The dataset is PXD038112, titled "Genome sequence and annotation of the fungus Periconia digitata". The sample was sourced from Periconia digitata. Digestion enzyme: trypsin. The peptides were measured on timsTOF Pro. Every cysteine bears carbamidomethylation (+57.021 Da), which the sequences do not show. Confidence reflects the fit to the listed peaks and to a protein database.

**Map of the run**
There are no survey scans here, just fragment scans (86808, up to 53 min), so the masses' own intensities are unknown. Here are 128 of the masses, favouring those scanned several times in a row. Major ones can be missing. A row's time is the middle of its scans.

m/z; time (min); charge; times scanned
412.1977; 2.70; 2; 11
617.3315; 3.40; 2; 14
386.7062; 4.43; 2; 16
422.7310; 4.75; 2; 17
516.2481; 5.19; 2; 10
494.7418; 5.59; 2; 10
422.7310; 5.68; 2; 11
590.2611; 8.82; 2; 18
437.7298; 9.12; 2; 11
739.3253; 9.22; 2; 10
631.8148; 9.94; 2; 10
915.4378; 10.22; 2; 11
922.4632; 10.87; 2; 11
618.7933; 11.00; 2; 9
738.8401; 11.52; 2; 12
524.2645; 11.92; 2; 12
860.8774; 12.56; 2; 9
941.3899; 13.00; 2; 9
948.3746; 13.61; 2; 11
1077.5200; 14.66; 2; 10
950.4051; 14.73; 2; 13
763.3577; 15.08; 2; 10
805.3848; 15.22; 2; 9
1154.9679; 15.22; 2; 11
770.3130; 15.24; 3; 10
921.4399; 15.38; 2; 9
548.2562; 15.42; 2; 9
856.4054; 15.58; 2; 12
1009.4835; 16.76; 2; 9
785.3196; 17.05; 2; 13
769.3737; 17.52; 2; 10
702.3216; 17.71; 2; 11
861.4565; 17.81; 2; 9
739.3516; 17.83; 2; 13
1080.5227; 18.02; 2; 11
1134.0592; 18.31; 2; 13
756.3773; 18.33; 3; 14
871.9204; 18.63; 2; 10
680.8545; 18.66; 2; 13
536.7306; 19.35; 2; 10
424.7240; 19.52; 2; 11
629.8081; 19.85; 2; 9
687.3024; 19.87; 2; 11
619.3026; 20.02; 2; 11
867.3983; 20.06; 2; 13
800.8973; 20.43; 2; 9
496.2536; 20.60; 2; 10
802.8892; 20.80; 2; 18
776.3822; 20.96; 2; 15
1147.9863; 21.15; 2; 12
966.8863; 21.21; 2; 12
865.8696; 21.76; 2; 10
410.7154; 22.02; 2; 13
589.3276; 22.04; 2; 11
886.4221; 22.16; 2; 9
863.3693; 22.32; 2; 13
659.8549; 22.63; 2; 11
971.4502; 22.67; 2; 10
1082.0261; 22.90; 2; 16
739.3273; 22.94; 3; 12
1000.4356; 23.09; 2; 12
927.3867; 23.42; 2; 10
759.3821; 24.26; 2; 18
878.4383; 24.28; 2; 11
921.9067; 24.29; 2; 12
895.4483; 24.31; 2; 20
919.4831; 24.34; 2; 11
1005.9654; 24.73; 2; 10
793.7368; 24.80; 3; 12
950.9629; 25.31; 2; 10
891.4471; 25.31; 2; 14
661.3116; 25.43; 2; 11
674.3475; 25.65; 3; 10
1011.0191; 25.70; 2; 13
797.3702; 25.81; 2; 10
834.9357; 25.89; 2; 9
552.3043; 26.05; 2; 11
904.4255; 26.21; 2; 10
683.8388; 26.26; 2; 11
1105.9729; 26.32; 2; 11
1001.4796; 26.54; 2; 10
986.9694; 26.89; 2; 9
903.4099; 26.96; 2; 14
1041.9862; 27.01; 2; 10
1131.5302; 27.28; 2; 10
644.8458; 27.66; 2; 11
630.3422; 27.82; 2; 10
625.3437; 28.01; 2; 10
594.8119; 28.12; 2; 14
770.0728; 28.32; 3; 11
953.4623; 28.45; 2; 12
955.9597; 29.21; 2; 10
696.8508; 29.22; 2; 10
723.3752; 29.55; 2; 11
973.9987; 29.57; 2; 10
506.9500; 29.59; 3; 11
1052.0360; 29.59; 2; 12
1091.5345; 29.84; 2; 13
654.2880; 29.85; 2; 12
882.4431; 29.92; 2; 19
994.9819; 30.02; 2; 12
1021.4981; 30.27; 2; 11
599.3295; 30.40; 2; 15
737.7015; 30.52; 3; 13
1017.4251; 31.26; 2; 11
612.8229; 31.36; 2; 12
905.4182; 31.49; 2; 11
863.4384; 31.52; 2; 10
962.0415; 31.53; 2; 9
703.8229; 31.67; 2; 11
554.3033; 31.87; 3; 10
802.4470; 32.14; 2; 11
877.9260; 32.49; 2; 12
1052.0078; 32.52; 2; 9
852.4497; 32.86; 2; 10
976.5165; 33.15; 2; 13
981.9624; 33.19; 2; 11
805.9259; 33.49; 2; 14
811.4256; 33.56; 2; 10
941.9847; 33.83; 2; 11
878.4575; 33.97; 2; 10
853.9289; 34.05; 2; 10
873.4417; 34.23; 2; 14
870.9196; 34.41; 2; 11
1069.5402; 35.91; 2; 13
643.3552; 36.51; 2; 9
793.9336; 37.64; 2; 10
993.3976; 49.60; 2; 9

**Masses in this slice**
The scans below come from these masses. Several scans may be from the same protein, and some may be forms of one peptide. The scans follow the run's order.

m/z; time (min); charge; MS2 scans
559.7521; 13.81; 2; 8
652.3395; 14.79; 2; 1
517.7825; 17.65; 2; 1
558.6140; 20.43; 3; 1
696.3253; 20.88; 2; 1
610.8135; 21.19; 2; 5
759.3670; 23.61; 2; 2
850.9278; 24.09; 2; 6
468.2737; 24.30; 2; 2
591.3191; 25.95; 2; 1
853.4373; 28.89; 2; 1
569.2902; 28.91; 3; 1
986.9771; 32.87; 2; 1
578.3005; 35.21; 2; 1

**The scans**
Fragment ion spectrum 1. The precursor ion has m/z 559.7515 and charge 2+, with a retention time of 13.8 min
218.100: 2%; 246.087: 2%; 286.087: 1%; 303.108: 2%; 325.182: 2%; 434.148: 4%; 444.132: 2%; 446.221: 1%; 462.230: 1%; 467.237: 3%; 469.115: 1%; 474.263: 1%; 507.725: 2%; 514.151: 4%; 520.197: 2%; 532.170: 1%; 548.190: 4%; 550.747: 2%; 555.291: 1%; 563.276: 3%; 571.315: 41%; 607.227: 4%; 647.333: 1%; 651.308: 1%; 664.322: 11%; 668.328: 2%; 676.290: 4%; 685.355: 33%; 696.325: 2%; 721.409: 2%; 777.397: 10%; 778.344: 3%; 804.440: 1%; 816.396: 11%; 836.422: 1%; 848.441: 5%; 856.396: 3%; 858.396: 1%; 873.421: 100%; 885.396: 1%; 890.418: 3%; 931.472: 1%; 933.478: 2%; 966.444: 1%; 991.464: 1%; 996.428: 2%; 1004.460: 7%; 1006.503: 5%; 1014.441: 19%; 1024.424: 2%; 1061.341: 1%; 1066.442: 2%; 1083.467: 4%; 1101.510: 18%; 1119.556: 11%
Likeliest peptide: not identified

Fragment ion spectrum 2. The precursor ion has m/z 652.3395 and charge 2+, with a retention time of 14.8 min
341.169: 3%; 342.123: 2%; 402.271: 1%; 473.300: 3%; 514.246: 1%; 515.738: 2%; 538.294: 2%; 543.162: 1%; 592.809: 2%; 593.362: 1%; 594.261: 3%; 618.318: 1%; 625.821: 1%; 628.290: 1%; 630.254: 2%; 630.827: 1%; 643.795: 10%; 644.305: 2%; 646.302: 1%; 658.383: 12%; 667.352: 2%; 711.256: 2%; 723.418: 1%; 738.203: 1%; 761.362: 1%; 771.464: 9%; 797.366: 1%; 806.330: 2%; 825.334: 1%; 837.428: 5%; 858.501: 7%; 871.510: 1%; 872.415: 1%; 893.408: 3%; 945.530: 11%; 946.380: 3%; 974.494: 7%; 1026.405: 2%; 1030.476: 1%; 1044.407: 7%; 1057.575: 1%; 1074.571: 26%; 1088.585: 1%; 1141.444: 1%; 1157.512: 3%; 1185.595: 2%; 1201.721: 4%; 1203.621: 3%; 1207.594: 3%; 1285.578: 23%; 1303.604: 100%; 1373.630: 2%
Likeliest peptide: TQESSLGQAAAIK
How sure: 99%
What each peak is: 342.123 = b3-17 | 402.271 = y4 | 473.300 = y5 | 592.809 = y12-18^2+ | 628.290 = b6-18 | 646.302 = b6 | 658.383 = y7 | 771.464 = y8 | 858.501 = y9 | 945.530 = y10 | 1074.571 = y11 | 1185.595 = y12-17
Apparently also in the isolation window: EAEHDEIYGIK (2+, m/z 652.31): 593.362 = y5 | 711.256 = b6 | 837.428 = y7 | 974.494 = y8

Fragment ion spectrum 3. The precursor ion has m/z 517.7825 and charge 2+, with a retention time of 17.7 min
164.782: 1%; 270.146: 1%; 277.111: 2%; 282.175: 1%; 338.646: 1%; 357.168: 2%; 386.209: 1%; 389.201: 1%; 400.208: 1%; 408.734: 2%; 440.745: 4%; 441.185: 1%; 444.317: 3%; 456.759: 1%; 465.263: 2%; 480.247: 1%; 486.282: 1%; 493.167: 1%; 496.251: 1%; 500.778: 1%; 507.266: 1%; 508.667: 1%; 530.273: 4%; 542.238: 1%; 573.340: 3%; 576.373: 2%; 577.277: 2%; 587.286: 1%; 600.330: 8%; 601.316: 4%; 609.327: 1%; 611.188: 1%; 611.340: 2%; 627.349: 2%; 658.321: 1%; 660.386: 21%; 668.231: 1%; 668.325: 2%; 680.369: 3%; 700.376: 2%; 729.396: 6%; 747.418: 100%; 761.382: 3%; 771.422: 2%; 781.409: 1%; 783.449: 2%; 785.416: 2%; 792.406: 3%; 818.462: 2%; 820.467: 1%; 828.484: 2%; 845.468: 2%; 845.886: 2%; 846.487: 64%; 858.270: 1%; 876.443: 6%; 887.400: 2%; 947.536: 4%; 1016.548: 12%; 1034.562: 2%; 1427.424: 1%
Likeliest peptide: STVSSELLAK
How sure: 99%
What each peak is: 270.146 = b3-18 | 444.317 = y4 | 465.263 = y9-18^2+ | 660.386 = y6 | 747.418 = y7 | 828.484 = y8-18 | 846.487 = y8 | 947.536 = y9 | 1034.562 = precursor

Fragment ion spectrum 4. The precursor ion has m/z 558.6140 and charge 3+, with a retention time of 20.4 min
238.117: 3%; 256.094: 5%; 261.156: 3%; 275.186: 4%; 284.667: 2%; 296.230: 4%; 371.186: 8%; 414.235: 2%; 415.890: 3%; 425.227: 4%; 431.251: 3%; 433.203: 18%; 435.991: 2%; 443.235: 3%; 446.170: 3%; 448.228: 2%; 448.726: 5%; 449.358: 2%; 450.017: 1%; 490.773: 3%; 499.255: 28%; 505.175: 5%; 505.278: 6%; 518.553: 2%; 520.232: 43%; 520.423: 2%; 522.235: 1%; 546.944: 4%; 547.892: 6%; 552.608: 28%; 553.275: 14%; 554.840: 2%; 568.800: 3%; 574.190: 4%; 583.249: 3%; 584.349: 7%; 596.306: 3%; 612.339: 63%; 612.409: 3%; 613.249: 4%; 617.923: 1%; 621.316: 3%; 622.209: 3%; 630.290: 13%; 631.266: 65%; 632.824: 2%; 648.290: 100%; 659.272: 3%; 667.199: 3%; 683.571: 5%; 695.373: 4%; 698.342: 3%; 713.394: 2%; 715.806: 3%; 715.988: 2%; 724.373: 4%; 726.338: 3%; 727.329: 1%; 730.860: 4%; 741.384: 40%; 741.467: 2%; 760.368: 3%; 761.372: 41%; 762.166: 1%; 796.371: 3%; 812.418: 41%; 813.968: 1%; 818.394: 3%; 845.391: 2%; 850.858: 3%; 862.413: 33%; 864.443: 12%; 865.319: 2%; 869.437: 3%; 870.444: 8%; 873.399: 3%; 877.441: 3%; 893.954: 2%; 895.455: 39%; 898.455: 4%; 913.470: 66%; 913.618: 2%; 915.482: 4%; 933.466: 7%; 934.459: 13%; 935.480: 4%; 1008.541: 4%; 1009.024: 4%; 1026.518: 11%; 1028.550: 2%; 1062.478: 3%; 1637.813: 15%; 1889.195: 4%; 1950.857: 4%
Likeliest peptide: RLDNLEATIQSGDGGK
How sure: 99%
What each peak is: 261.156 = y3 | 433.203 = y5 | 448.228 = b8-18^2+ | 448.726 = b8-17^2+ | 499.255 = b4 | 505.278 = b9-17^2+ | 520.232 = y6 | 552.608 = precursor-18^3+ | 568.800 = b10-18^2+ | 584.349 = a5 | 612.339 = b5 | 621.316 = b11^2+ | 630.290 = y7-18 | 631.266 = y7-17 | 648.290 = y7 | 698.342 = b13-18^2+ | 724.373 = b6-17 | 741.384 = b6 | 761.372 = y8 | 812.418 = b7 | 845.391 = y9-17 | 862.413 = y9 | 895.455 = b8-18 | 913.470 = b8 | 933.466 = y10 | 1008.541 = b9-18 | 1062.478 = y11

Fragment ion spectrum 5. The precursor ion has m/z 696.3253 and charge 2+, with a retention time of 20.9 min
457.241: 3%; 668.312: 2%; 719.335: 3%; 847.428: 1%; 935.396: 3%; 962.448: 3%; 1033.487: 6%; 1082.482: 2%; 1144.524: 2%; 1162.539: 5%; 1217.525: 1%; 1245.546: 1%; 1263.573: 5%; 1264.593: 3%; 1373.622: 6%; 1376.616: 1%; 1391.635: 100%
Likeliest peptide: GATEADKFDFYK
How sure: 99%
What each peak is: 457.241 = y3 | 719.335 = y5 | 847.428 = y6 | 935.396 = b9 | 962.448 = y7 | 1033.487 = y8 | 1082.482 = b10 | 1144.524 = y9-18 | 1162.539 = y9 | 1245.546 = b11 | 1263.573 = y10 | 1391.635 = precursor

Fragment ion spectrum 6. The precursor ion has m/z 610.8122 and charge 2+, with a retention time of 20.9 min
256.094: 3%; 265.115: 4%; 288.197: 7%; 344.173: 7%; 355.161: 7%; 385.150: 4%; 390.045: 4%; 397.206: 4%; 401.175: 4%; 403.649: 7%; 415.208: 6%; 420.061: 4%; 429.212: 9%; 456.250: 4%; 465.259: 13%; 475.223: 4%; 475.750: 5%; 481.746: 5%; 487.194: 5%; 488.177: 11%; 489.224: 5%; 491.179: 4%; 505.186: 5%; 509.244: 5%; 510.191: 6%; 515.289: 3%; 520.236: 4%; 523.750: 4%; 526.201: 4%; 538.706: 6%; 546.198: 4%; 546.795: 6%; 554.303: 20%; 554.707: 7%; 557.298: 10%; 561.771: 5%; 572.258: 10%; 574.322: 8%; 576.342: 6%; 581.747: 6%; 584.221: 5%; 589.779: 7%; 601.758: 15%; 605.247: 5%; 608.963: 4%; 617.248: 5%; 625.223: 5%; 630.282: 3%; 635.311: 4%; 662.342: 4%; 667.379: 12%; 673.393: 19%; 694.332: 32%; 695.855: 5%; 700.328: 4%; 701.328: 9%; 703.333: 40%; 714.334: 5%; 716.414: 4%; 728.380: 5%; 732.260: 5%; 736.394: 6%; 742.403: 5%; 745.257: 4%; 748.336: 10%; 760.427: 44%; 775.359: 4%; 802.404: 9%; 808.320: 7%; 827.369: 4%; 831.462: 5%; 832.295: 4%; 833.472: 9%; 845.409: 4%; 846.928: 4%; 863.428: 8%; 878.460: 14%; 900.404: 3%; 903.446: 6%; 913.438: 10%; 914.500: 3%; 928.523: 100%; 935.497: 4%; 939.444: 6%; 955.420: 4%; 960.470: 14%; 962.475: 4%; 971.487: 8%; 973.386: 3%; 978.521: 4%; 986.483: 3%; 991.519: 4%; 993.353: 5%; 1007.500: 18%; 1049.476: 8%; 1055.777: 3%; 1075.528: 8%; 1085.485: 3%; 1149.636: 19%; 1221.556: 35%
Likeliest peptide: EYPASVASGALR
How sure: 90%
What each peak is: 265.115 = a2 | 288.197 = y2 | 456.250 = y10-17^2+ | 557.298 = y6-17 | 574.322 = y6 | 673.393 = y7 | 700.328 = b7-18 | 760.427 = y8 | 831.462 = y9 | 928.523 = y10

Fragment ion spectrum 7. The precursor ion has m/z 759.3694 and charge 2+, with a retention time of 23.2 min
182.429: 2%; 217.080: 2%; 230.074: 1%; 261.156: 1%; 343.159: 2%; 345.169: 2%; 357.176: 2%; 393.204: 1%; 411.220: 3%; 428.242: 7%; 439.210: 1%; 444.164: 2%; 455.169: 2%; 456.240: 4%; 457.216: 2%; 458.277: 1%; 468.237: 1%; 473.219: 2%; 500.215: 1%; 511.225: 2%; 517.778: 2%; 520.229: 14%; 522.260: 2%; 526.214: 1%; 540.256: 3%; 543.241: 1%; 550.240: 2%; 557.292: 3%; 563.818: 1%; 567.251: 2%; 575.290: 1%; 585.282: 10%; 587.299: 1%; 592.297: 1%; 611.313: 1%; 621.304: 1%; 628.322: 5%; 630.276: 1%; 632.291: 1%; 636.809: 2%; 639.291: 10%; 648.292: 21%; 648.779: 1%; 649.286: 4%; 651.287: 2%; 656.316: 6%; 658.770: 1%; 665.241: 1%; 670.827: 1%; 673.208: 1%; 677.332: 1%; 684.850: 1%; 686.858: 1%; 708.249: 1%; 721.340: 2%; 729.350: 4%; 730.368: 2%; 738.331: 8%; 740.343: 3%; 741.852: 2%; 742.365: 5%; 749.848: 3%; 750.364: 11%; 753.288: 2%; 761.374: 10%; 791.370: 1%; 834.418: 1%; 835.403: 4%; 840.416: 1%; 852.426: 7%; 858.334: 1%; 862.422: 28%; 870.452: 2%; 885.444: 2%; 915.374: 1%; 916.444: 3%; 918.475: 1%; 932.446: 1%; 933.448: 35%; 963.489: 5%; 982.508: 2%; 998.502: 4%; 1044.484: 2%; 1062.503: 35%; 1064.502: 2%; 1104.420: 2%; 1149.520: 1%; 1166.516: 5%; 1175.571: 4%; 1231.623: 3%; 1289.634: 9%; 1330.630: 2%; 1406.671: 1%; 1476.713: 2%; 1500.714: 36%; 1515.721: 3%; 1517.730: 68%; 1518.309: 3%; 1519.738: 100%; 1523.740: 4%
Against scan 4, the neutral mass is about 156.10 Da lighter. The peaks in common include that scan's y3, y6, y7, y8, y9 and y10. Shifted by that mass: that scan's b4 to 343.159 (b3 here), b5 to 456.240 (b4 here), b6 to 585.282 (b5 here), b7 to 656.316 (b6 here).
Likeliest peptide: LDNLEATIQSGDGGK
How sure: 99%
What each peak is: 230.074 = internal GDG | 261.156 = y3 | 343.159 = b3 | 357.176 = internal NLE | 439.210 = b4-17 | 456.240 = b4 | 520.229 = y6 | 557.292 = a5 | 585.282 = b5 | 628.322 = a6 | 630.276 = y7-18 | 636.809 = y13-17^2+ | 639.291 = b6-17 | 648.292 = y7 | 656.316 = b6 | 740.343 = b7-17 | 750.364 = precursor-18^2+ | 761.374 = y8 | 852.426 = b8-18 | 862.422 = y9 | 870.452 = b8 | 916.444 = y10-17 | 933.448 = y10 | 998.502 = b9 | 1044.484 = y11-18 | 1062.503 = y11 | 1175.571 = y12 | 1289.634 = y13 | 1517.730 = precursor

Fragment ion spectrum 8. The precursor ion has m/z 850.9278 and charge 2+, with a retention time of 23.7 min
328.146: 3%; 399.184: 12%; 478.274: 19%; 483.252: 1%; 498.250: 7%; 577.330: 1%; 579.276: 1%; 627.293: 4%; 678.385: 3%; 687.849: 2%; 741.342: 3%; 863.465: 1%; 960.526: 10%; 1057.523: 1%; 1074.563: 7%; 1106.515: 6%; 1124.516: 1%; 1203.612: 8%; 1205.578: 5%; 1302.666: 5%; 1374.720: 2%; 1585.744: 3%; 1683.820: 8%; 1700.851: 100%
Likeliest peptide: [Acetyl]-ADVAVENPANTVPPHK
How sure: 99%
What each peak is: 328.146 = b3 | 399.184 = b4 | 478.274 = y4 | 483.252 = internal PANTV | 498.250 = b5 | 577.330 = y5 | 627.293 = b6 | 678.385 = y6 | 741.342 = b7 | 863.465 = y8 | 960.526 = y9 | 1057.523 = y10-17 | 1074.563 = y10 | 1106.515 = b11-18 | 1124.516 = b11 | 1203.612 = y11 | 1205.578 = b12-18 | 1302.666 = y12 | 1700.851 = precursor

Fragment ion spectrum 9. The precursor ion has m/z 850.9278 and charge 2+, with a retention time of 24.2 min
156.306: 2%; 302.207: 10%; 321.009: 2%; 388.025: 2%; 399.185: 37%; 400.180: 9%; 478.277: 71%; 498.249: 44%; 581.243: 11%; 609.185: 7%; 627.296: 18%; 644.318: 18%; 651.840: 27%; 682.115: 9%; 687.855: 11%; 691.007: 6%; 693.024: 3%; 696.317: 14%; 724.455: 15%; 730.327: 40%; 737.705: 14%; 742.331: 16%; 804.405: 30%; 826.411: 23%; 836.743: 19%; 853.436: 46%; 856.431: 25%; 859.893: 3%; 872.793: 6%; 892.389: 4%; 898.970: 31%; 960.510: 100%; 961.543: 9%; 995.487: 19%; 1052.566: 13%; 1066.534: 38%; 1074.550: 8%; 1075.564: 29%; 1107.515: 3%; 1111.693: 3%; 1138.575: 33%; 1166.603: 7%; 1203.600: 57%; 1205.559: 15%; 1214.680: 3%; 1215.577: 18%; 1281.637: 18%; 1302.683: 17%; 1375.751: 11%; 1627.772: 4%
Same precursor as scan 8 and at about the same time. Shared peaks include that scan's b4, b5, b6, y4, y9, y10, y11 and y12.
Likeliest peptide: [Acetyl]-ADVAVENPANTVPPHK
How sure: 90%
What each peak is: 399.185 = b4 | 478.277 = y4 | 498.249 = b5 | 627.296 = b6 | 651.840 = y12^2+ | 892.389 = b9-17 | 960.510 = y9 | 1074.550 = y10 | 1107.515 = b11-17 | 1203.600 = y11 | 1205.559 = b12-18 | 1302.683 = y12

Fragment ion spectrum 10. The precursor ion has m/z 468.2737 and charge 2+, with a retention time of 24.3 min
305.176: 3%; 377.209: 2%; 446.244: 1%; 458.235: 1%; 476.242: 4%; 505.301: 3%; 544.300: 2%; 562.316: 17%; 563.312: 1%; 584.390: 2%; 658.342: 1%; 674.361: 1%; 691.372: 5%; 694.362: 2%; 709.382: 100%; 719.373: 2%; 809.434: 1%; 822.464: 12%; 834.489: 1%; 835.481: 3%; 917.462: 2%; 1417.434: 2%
Likeliest peptide: LIFGTVASK
How sure: 99%
What each peak is: 305.176 = y3 | 505.301 = y5 | 544.300 = y6-18 | 562.316 = y6 | 691.372 = y7-18 | 709.382 = y7 | 822.464 = y8

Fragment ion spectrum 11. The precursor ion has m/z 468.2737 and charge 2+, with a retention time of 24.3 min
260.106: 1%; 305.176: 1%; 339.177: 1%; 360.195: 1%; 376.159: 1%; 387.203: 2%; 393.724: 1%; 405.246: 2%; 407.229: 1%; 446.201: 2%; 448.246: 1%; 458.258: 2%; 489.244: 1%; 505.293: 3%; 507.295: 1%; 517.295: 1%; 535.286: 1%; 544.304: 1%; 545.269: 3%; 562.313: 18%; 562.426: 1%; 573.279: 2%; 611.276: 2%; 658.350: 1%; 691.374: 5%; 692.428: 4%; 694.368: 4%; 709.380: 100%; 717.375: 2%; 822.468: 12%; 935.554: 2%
The same precursor as scan 10 and at about the same time. Recurring here: scan 10's y3, y5, y6, y7 and y8.
Likeliest peptide: LIFGTVASK
How sure: 99%
What each peak is: 305.176 = y3 | 505.293 = y5 | 544.304 = y6-18 | 562.313 = y6 | 691.374 = y7-18 | 709.380 = y7 | 822.468 = y8

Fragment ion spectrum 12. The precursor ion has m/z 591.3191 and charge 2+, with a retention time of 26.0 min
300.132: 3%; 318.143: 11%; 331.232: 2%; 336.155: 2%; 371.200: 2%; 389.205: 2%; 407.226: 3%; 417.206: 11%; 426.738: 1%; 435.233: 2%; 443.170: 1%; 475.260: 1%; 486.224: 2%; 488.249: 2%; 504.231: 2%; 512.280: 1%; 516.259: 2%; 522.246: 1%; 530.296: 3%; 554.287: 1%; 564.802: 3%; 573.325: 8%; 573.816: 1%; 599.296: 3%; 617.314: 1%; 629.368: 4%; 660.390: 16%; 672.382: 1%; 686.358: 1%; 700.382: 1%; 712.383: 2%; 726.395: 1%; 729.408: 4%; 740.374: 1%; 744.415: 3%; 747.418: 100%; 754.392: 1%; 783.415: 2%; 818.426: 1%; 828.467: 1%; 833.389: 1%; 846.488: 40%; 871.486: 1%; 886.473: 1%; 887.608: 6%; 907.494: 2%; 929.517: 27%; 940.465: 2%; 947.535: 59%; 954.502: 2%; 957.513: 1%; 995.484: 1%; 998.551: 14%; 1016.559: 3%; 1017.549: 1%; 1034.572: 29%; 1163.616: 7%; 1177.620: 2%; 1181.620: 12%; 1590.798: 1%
Against scan 3, the neutral mass is about 147.07 Da heavier. Recurring here: that scan's y6, y7, y8 and y9.
Likeliest peptide: FSTVSSELLAK
How sure: 99%
What each peak is: 318.143 = b3-18 | 331.232 = y3 | 336.155 = b3 | 417.206 = b4-18 | 522.246 = b5 | 660.390 = y6 | 729.408 = y7-18 | 747.418 = y7 | 828.467 = y8-18 | 833.389 = b8-18 | 846.488 = y8 | 929.517 = y9-18 | 947.535 = y9 | 1016.559 = y10-18 | 1017.549 = y10-17 | 1034.572 = y10

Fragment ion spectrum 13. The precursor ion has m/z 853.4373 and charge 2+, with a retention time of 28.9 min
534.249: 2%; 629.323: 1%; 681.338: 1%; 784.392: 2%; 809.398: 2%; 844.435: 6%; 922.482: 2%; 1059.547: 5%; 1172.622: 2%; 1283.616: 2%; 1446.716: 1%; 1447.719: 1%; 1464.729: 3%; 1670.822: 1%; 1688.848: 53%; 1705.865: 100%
Likeliest peptide: QLEYIHLQEEYIK
How sure: 99%
What each peak is: 534.249 = b4 | 629.323 = b5-18 | 681.338 = y5 | 784.392 = b6 | 809.398 = y6 | 844.435 = precursor-18^2+ | 922.482 = y7 | 1059.547 = y8 | 1172.622 = y9 | 1283.616 = b10 | 1446.716 = y11-18 | 1447.719 = y11-18 isotope | 1464.729 = y11 | 1705.865 = precursor

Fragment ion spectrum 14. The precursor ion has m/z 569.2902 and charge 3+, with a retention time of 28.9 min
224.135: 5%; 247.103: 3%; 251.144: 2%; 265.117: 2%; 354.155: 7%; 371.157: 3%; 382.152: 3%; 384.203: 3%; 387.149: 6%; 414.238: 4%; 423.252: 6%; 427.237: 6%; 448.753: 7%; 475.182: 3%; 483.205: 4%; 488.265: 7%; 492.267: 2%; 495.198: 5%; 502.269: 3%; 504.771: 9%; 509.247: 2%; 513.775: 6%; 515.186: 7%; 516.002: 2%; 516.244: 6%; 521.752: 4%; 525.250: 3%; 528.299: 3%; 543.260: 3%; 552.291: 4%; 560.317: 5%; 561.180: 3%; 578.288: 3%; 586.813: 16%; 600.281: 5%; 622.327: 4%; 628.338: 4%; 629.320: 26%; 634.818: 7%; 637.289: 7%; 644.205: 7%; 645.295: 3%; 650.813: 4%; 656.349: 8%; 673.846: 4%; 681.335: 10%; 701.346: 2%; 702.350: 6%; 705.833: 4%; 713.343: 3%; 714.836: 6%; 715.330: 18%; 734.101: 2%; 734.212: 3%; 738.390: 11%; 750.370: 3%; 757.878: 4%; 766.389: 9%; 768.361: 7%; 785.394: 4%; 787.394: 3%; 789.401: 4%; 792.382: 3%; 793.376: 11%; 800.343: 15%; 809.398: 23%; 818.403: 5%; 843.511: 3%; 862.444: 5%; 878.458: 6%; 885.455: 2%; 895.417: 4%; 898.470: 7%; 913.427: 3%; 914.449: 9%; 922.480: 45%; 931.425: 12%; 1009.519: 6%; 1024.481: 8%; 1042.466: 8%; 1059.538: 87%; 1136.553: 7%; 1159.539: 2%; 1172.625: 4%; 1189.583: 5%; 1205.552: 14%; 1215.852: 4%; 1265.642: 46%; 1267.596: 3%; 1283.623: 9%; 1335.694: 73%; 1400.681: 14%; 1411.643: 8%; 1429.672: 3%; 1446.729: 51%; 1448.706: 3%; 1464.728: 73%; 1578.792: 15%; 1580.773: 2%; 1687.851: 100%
The same neutral mass as scan 13, in a different charge state and at about the same time. Recurring here: that scan's b10, y5, y6, y7, y8, y9 and y11.
Likeliest peptide: QLEYIHLQEEYIK
How sure: 99%
What each peak is: 224.135 = b2-18 | 387.149 = internal QEE | 423.252 = y3 | 516.244 = b4-18 | 521.752 = y8-17^2+ | 552.291 = y4 | 586.813 = y9^2+ | 629.320 = b5-18 | 681.335 = y5 | 714.836 = b11-18^2+ | 715.330 = b11-17^2+ | 766.389 = b6-18 | 789.401 = y12^2+ | 792.382 = y6-17 | 809.398 = y6 | 922.480 = y7 | 1059.538 = y8 | 1136.553 = b9-18 | 1172.625 = y9 | 1283.623 = b10 | 1335.694 = y10 | 1429.672 = b11-17 | 1446.729 = y11-18 | 1464.728 = y11

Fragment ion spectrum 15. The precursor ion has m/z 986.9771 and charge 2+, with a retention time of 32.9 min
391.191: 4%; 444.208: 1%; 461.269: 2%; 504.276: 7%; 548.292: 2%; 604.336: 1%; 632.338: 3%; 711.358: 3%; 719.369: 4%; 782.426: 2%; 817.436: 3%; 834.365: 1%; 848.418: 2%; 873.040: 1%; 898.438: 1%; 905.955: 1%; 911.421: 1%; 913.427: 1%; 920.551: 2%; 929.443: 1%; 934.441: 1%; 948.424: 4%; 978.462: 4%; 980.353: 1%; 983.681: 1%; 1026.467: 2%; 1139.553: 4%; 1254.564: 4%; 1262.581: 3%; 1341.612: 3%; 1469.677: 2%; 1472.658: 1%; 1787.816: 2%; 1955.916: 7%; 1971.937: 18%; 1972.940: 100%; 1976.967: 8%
Likeliest peptide: YNIIQSDLEDAYSSQVK
How sure: 99%
What each peak is: 391.191 = b3 | 444.208 = internal IQSD | 461.269 = y4 | 504.276 = b4 | 548.292 = y5 | 632.338 = b5 | 711.358 = y6 | 719.369 = b6 | 848.418 = y15^2+ | 978.462 = precursor-17^2+ | 1026.467 = y9 | 1139.553 = y10 | 1254.564 = y11 | 1262.581 = b11 | 1341.612 = y12 | 1469.677 = y13 | 1972.940 = precursor

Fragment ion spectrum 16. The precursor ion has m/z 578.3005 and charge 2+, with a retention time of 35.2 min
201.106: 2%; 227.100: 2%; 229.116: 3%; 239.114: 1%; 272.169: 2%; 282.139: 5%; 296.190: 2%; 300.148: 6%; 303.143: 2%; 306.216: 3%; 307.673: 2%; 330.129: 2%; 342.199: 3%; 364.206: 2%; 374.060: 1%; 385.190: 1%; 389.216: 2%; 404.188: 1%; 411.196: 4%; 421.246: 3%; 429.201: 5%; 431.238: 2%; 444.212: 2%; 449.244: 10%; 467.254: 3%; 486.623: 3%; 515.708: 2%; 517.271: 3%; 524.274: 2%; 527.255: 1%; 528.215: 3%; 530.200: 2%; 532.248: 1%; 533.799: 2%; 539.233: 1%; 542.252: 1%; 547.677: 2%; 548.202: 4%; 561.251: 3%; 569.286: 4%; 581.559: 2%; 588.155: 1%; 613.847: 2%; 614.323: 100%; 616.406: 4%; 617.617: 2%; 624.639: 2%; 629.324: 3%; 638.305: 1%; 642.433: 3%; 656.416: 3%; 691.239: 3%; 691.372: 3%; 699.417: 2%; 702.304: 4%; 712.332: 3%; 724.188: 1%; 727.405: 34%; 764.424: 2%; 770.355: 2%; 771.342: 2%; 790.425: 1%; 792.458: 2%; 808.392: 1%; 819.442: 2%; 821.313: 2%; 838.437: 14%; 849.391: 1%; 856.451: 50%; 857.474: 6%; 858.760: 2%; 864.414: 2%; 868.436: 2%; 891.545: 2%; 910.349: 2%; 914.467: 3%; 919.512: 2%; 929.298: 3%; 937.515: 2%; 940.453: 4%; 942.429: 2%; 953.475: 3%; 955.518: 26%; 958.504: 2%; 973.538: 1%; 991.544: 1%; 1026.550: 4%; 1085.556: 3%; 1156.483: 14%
Likeliest peptide: EAVELPLTHF
How sure: 99%
What each peak is: 229.116 = internal VE | 282.139 = b3-18 | 300.148 = b3 | 303.143 = y2 | 342.199 = internal VEL | 364.206 = y6^2+ | 404.188 = y3 | 449.244 = internal PLTH | 517.271 = y4 | 614.323 = y5 | 727.405 = y6 | 838.437 = y7-18 | 856.451 = y7 | 955.518 = y8 | 1026.550 = y9

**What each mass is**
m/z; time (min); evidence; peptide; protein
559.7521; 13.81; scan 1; unknown; -
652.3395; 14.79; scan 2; TQESSLGQAAAIK; Intracellular protein transport protein (A0A9W4XJI6)
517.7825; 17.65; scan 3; STVSSELLAK; Heat shock factor binding protein 1 (A0A9W4USG2)
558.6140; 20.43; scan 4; RLDNLEATIQSGDGGK; Heat shock factor binding protein 1 (A0A9W4USG2)
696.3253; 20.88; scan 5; GATEADKFDFYK; 26S proteasome regulatory subunit 6B homolog (A0A9W4XNI8)
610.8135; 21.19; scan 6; EYPASVASGALR; Intracellular protein transport protein (A0A9W4XJI6)
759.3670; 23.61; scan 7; LDNLEATIQSGDGGK; Heat shock factor binding protein 1 (A0A9W4USG2)
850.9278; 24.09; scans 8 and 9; [Acetyl]-ADVAVENPANTVPPHK; 26S proteasome regulatory subunit 6B homolog (A0A9W4XNI8)
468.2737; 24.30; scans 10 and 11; LIFGTVASK; 26S proteasome regulatory subunit 6B homolog (A0A9W4XNI8)
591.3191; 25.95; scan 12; FSTVSSELLAK; Heat shock factor binding protein 1 (A0A9W4USG2)
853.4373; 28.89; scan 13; QLEYIHLQEEYIK; 26S proteasome regulatory subunit 6B homolog (A0A9W4XNI8)
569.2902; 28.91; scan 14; QLEYIHLQEEYIK; 26S proteasome regulatory subunit 6B homolog (A0A9W4XNI8)
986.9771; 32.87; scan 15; YNIIQSDLEDAYSSQVK; 26S proteasome regulatory subunit 6B homolog (A0A9W4XNI8)
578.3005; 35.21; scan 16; EAVELPLTHF; 26S proteasome regulatory subunit 6B homolog (A0A9W4XNI8)

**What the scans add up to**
- Scans 2 and 6: 2 peptides of Intracellular protein transport protein (PDIGIT_LOCUS3845, A0A9W4XJI6). These scans cover residues 48-59 and 708-720 of its 956 residues.
- Scans 3, 4, 7 and 12: 4 peptides of Heat shock factor binding protein 1 (PDIGIT_LOCUS14439, A0A9W4USG2). These scans cover residues 45-55 and 62-77 of its 83 residues.
- Scans 5, 8, 9, 10, 11, 13, 14, 15 and 16: 6 peptides of 26S proteasome regulatory subunit 6B homolog (PDIGIT_LOCUS11577, A0A9W4XNI8). These scans cover residues 2-17, 50-62, 179-188, 344-352 and 393-421 of its 421 residues.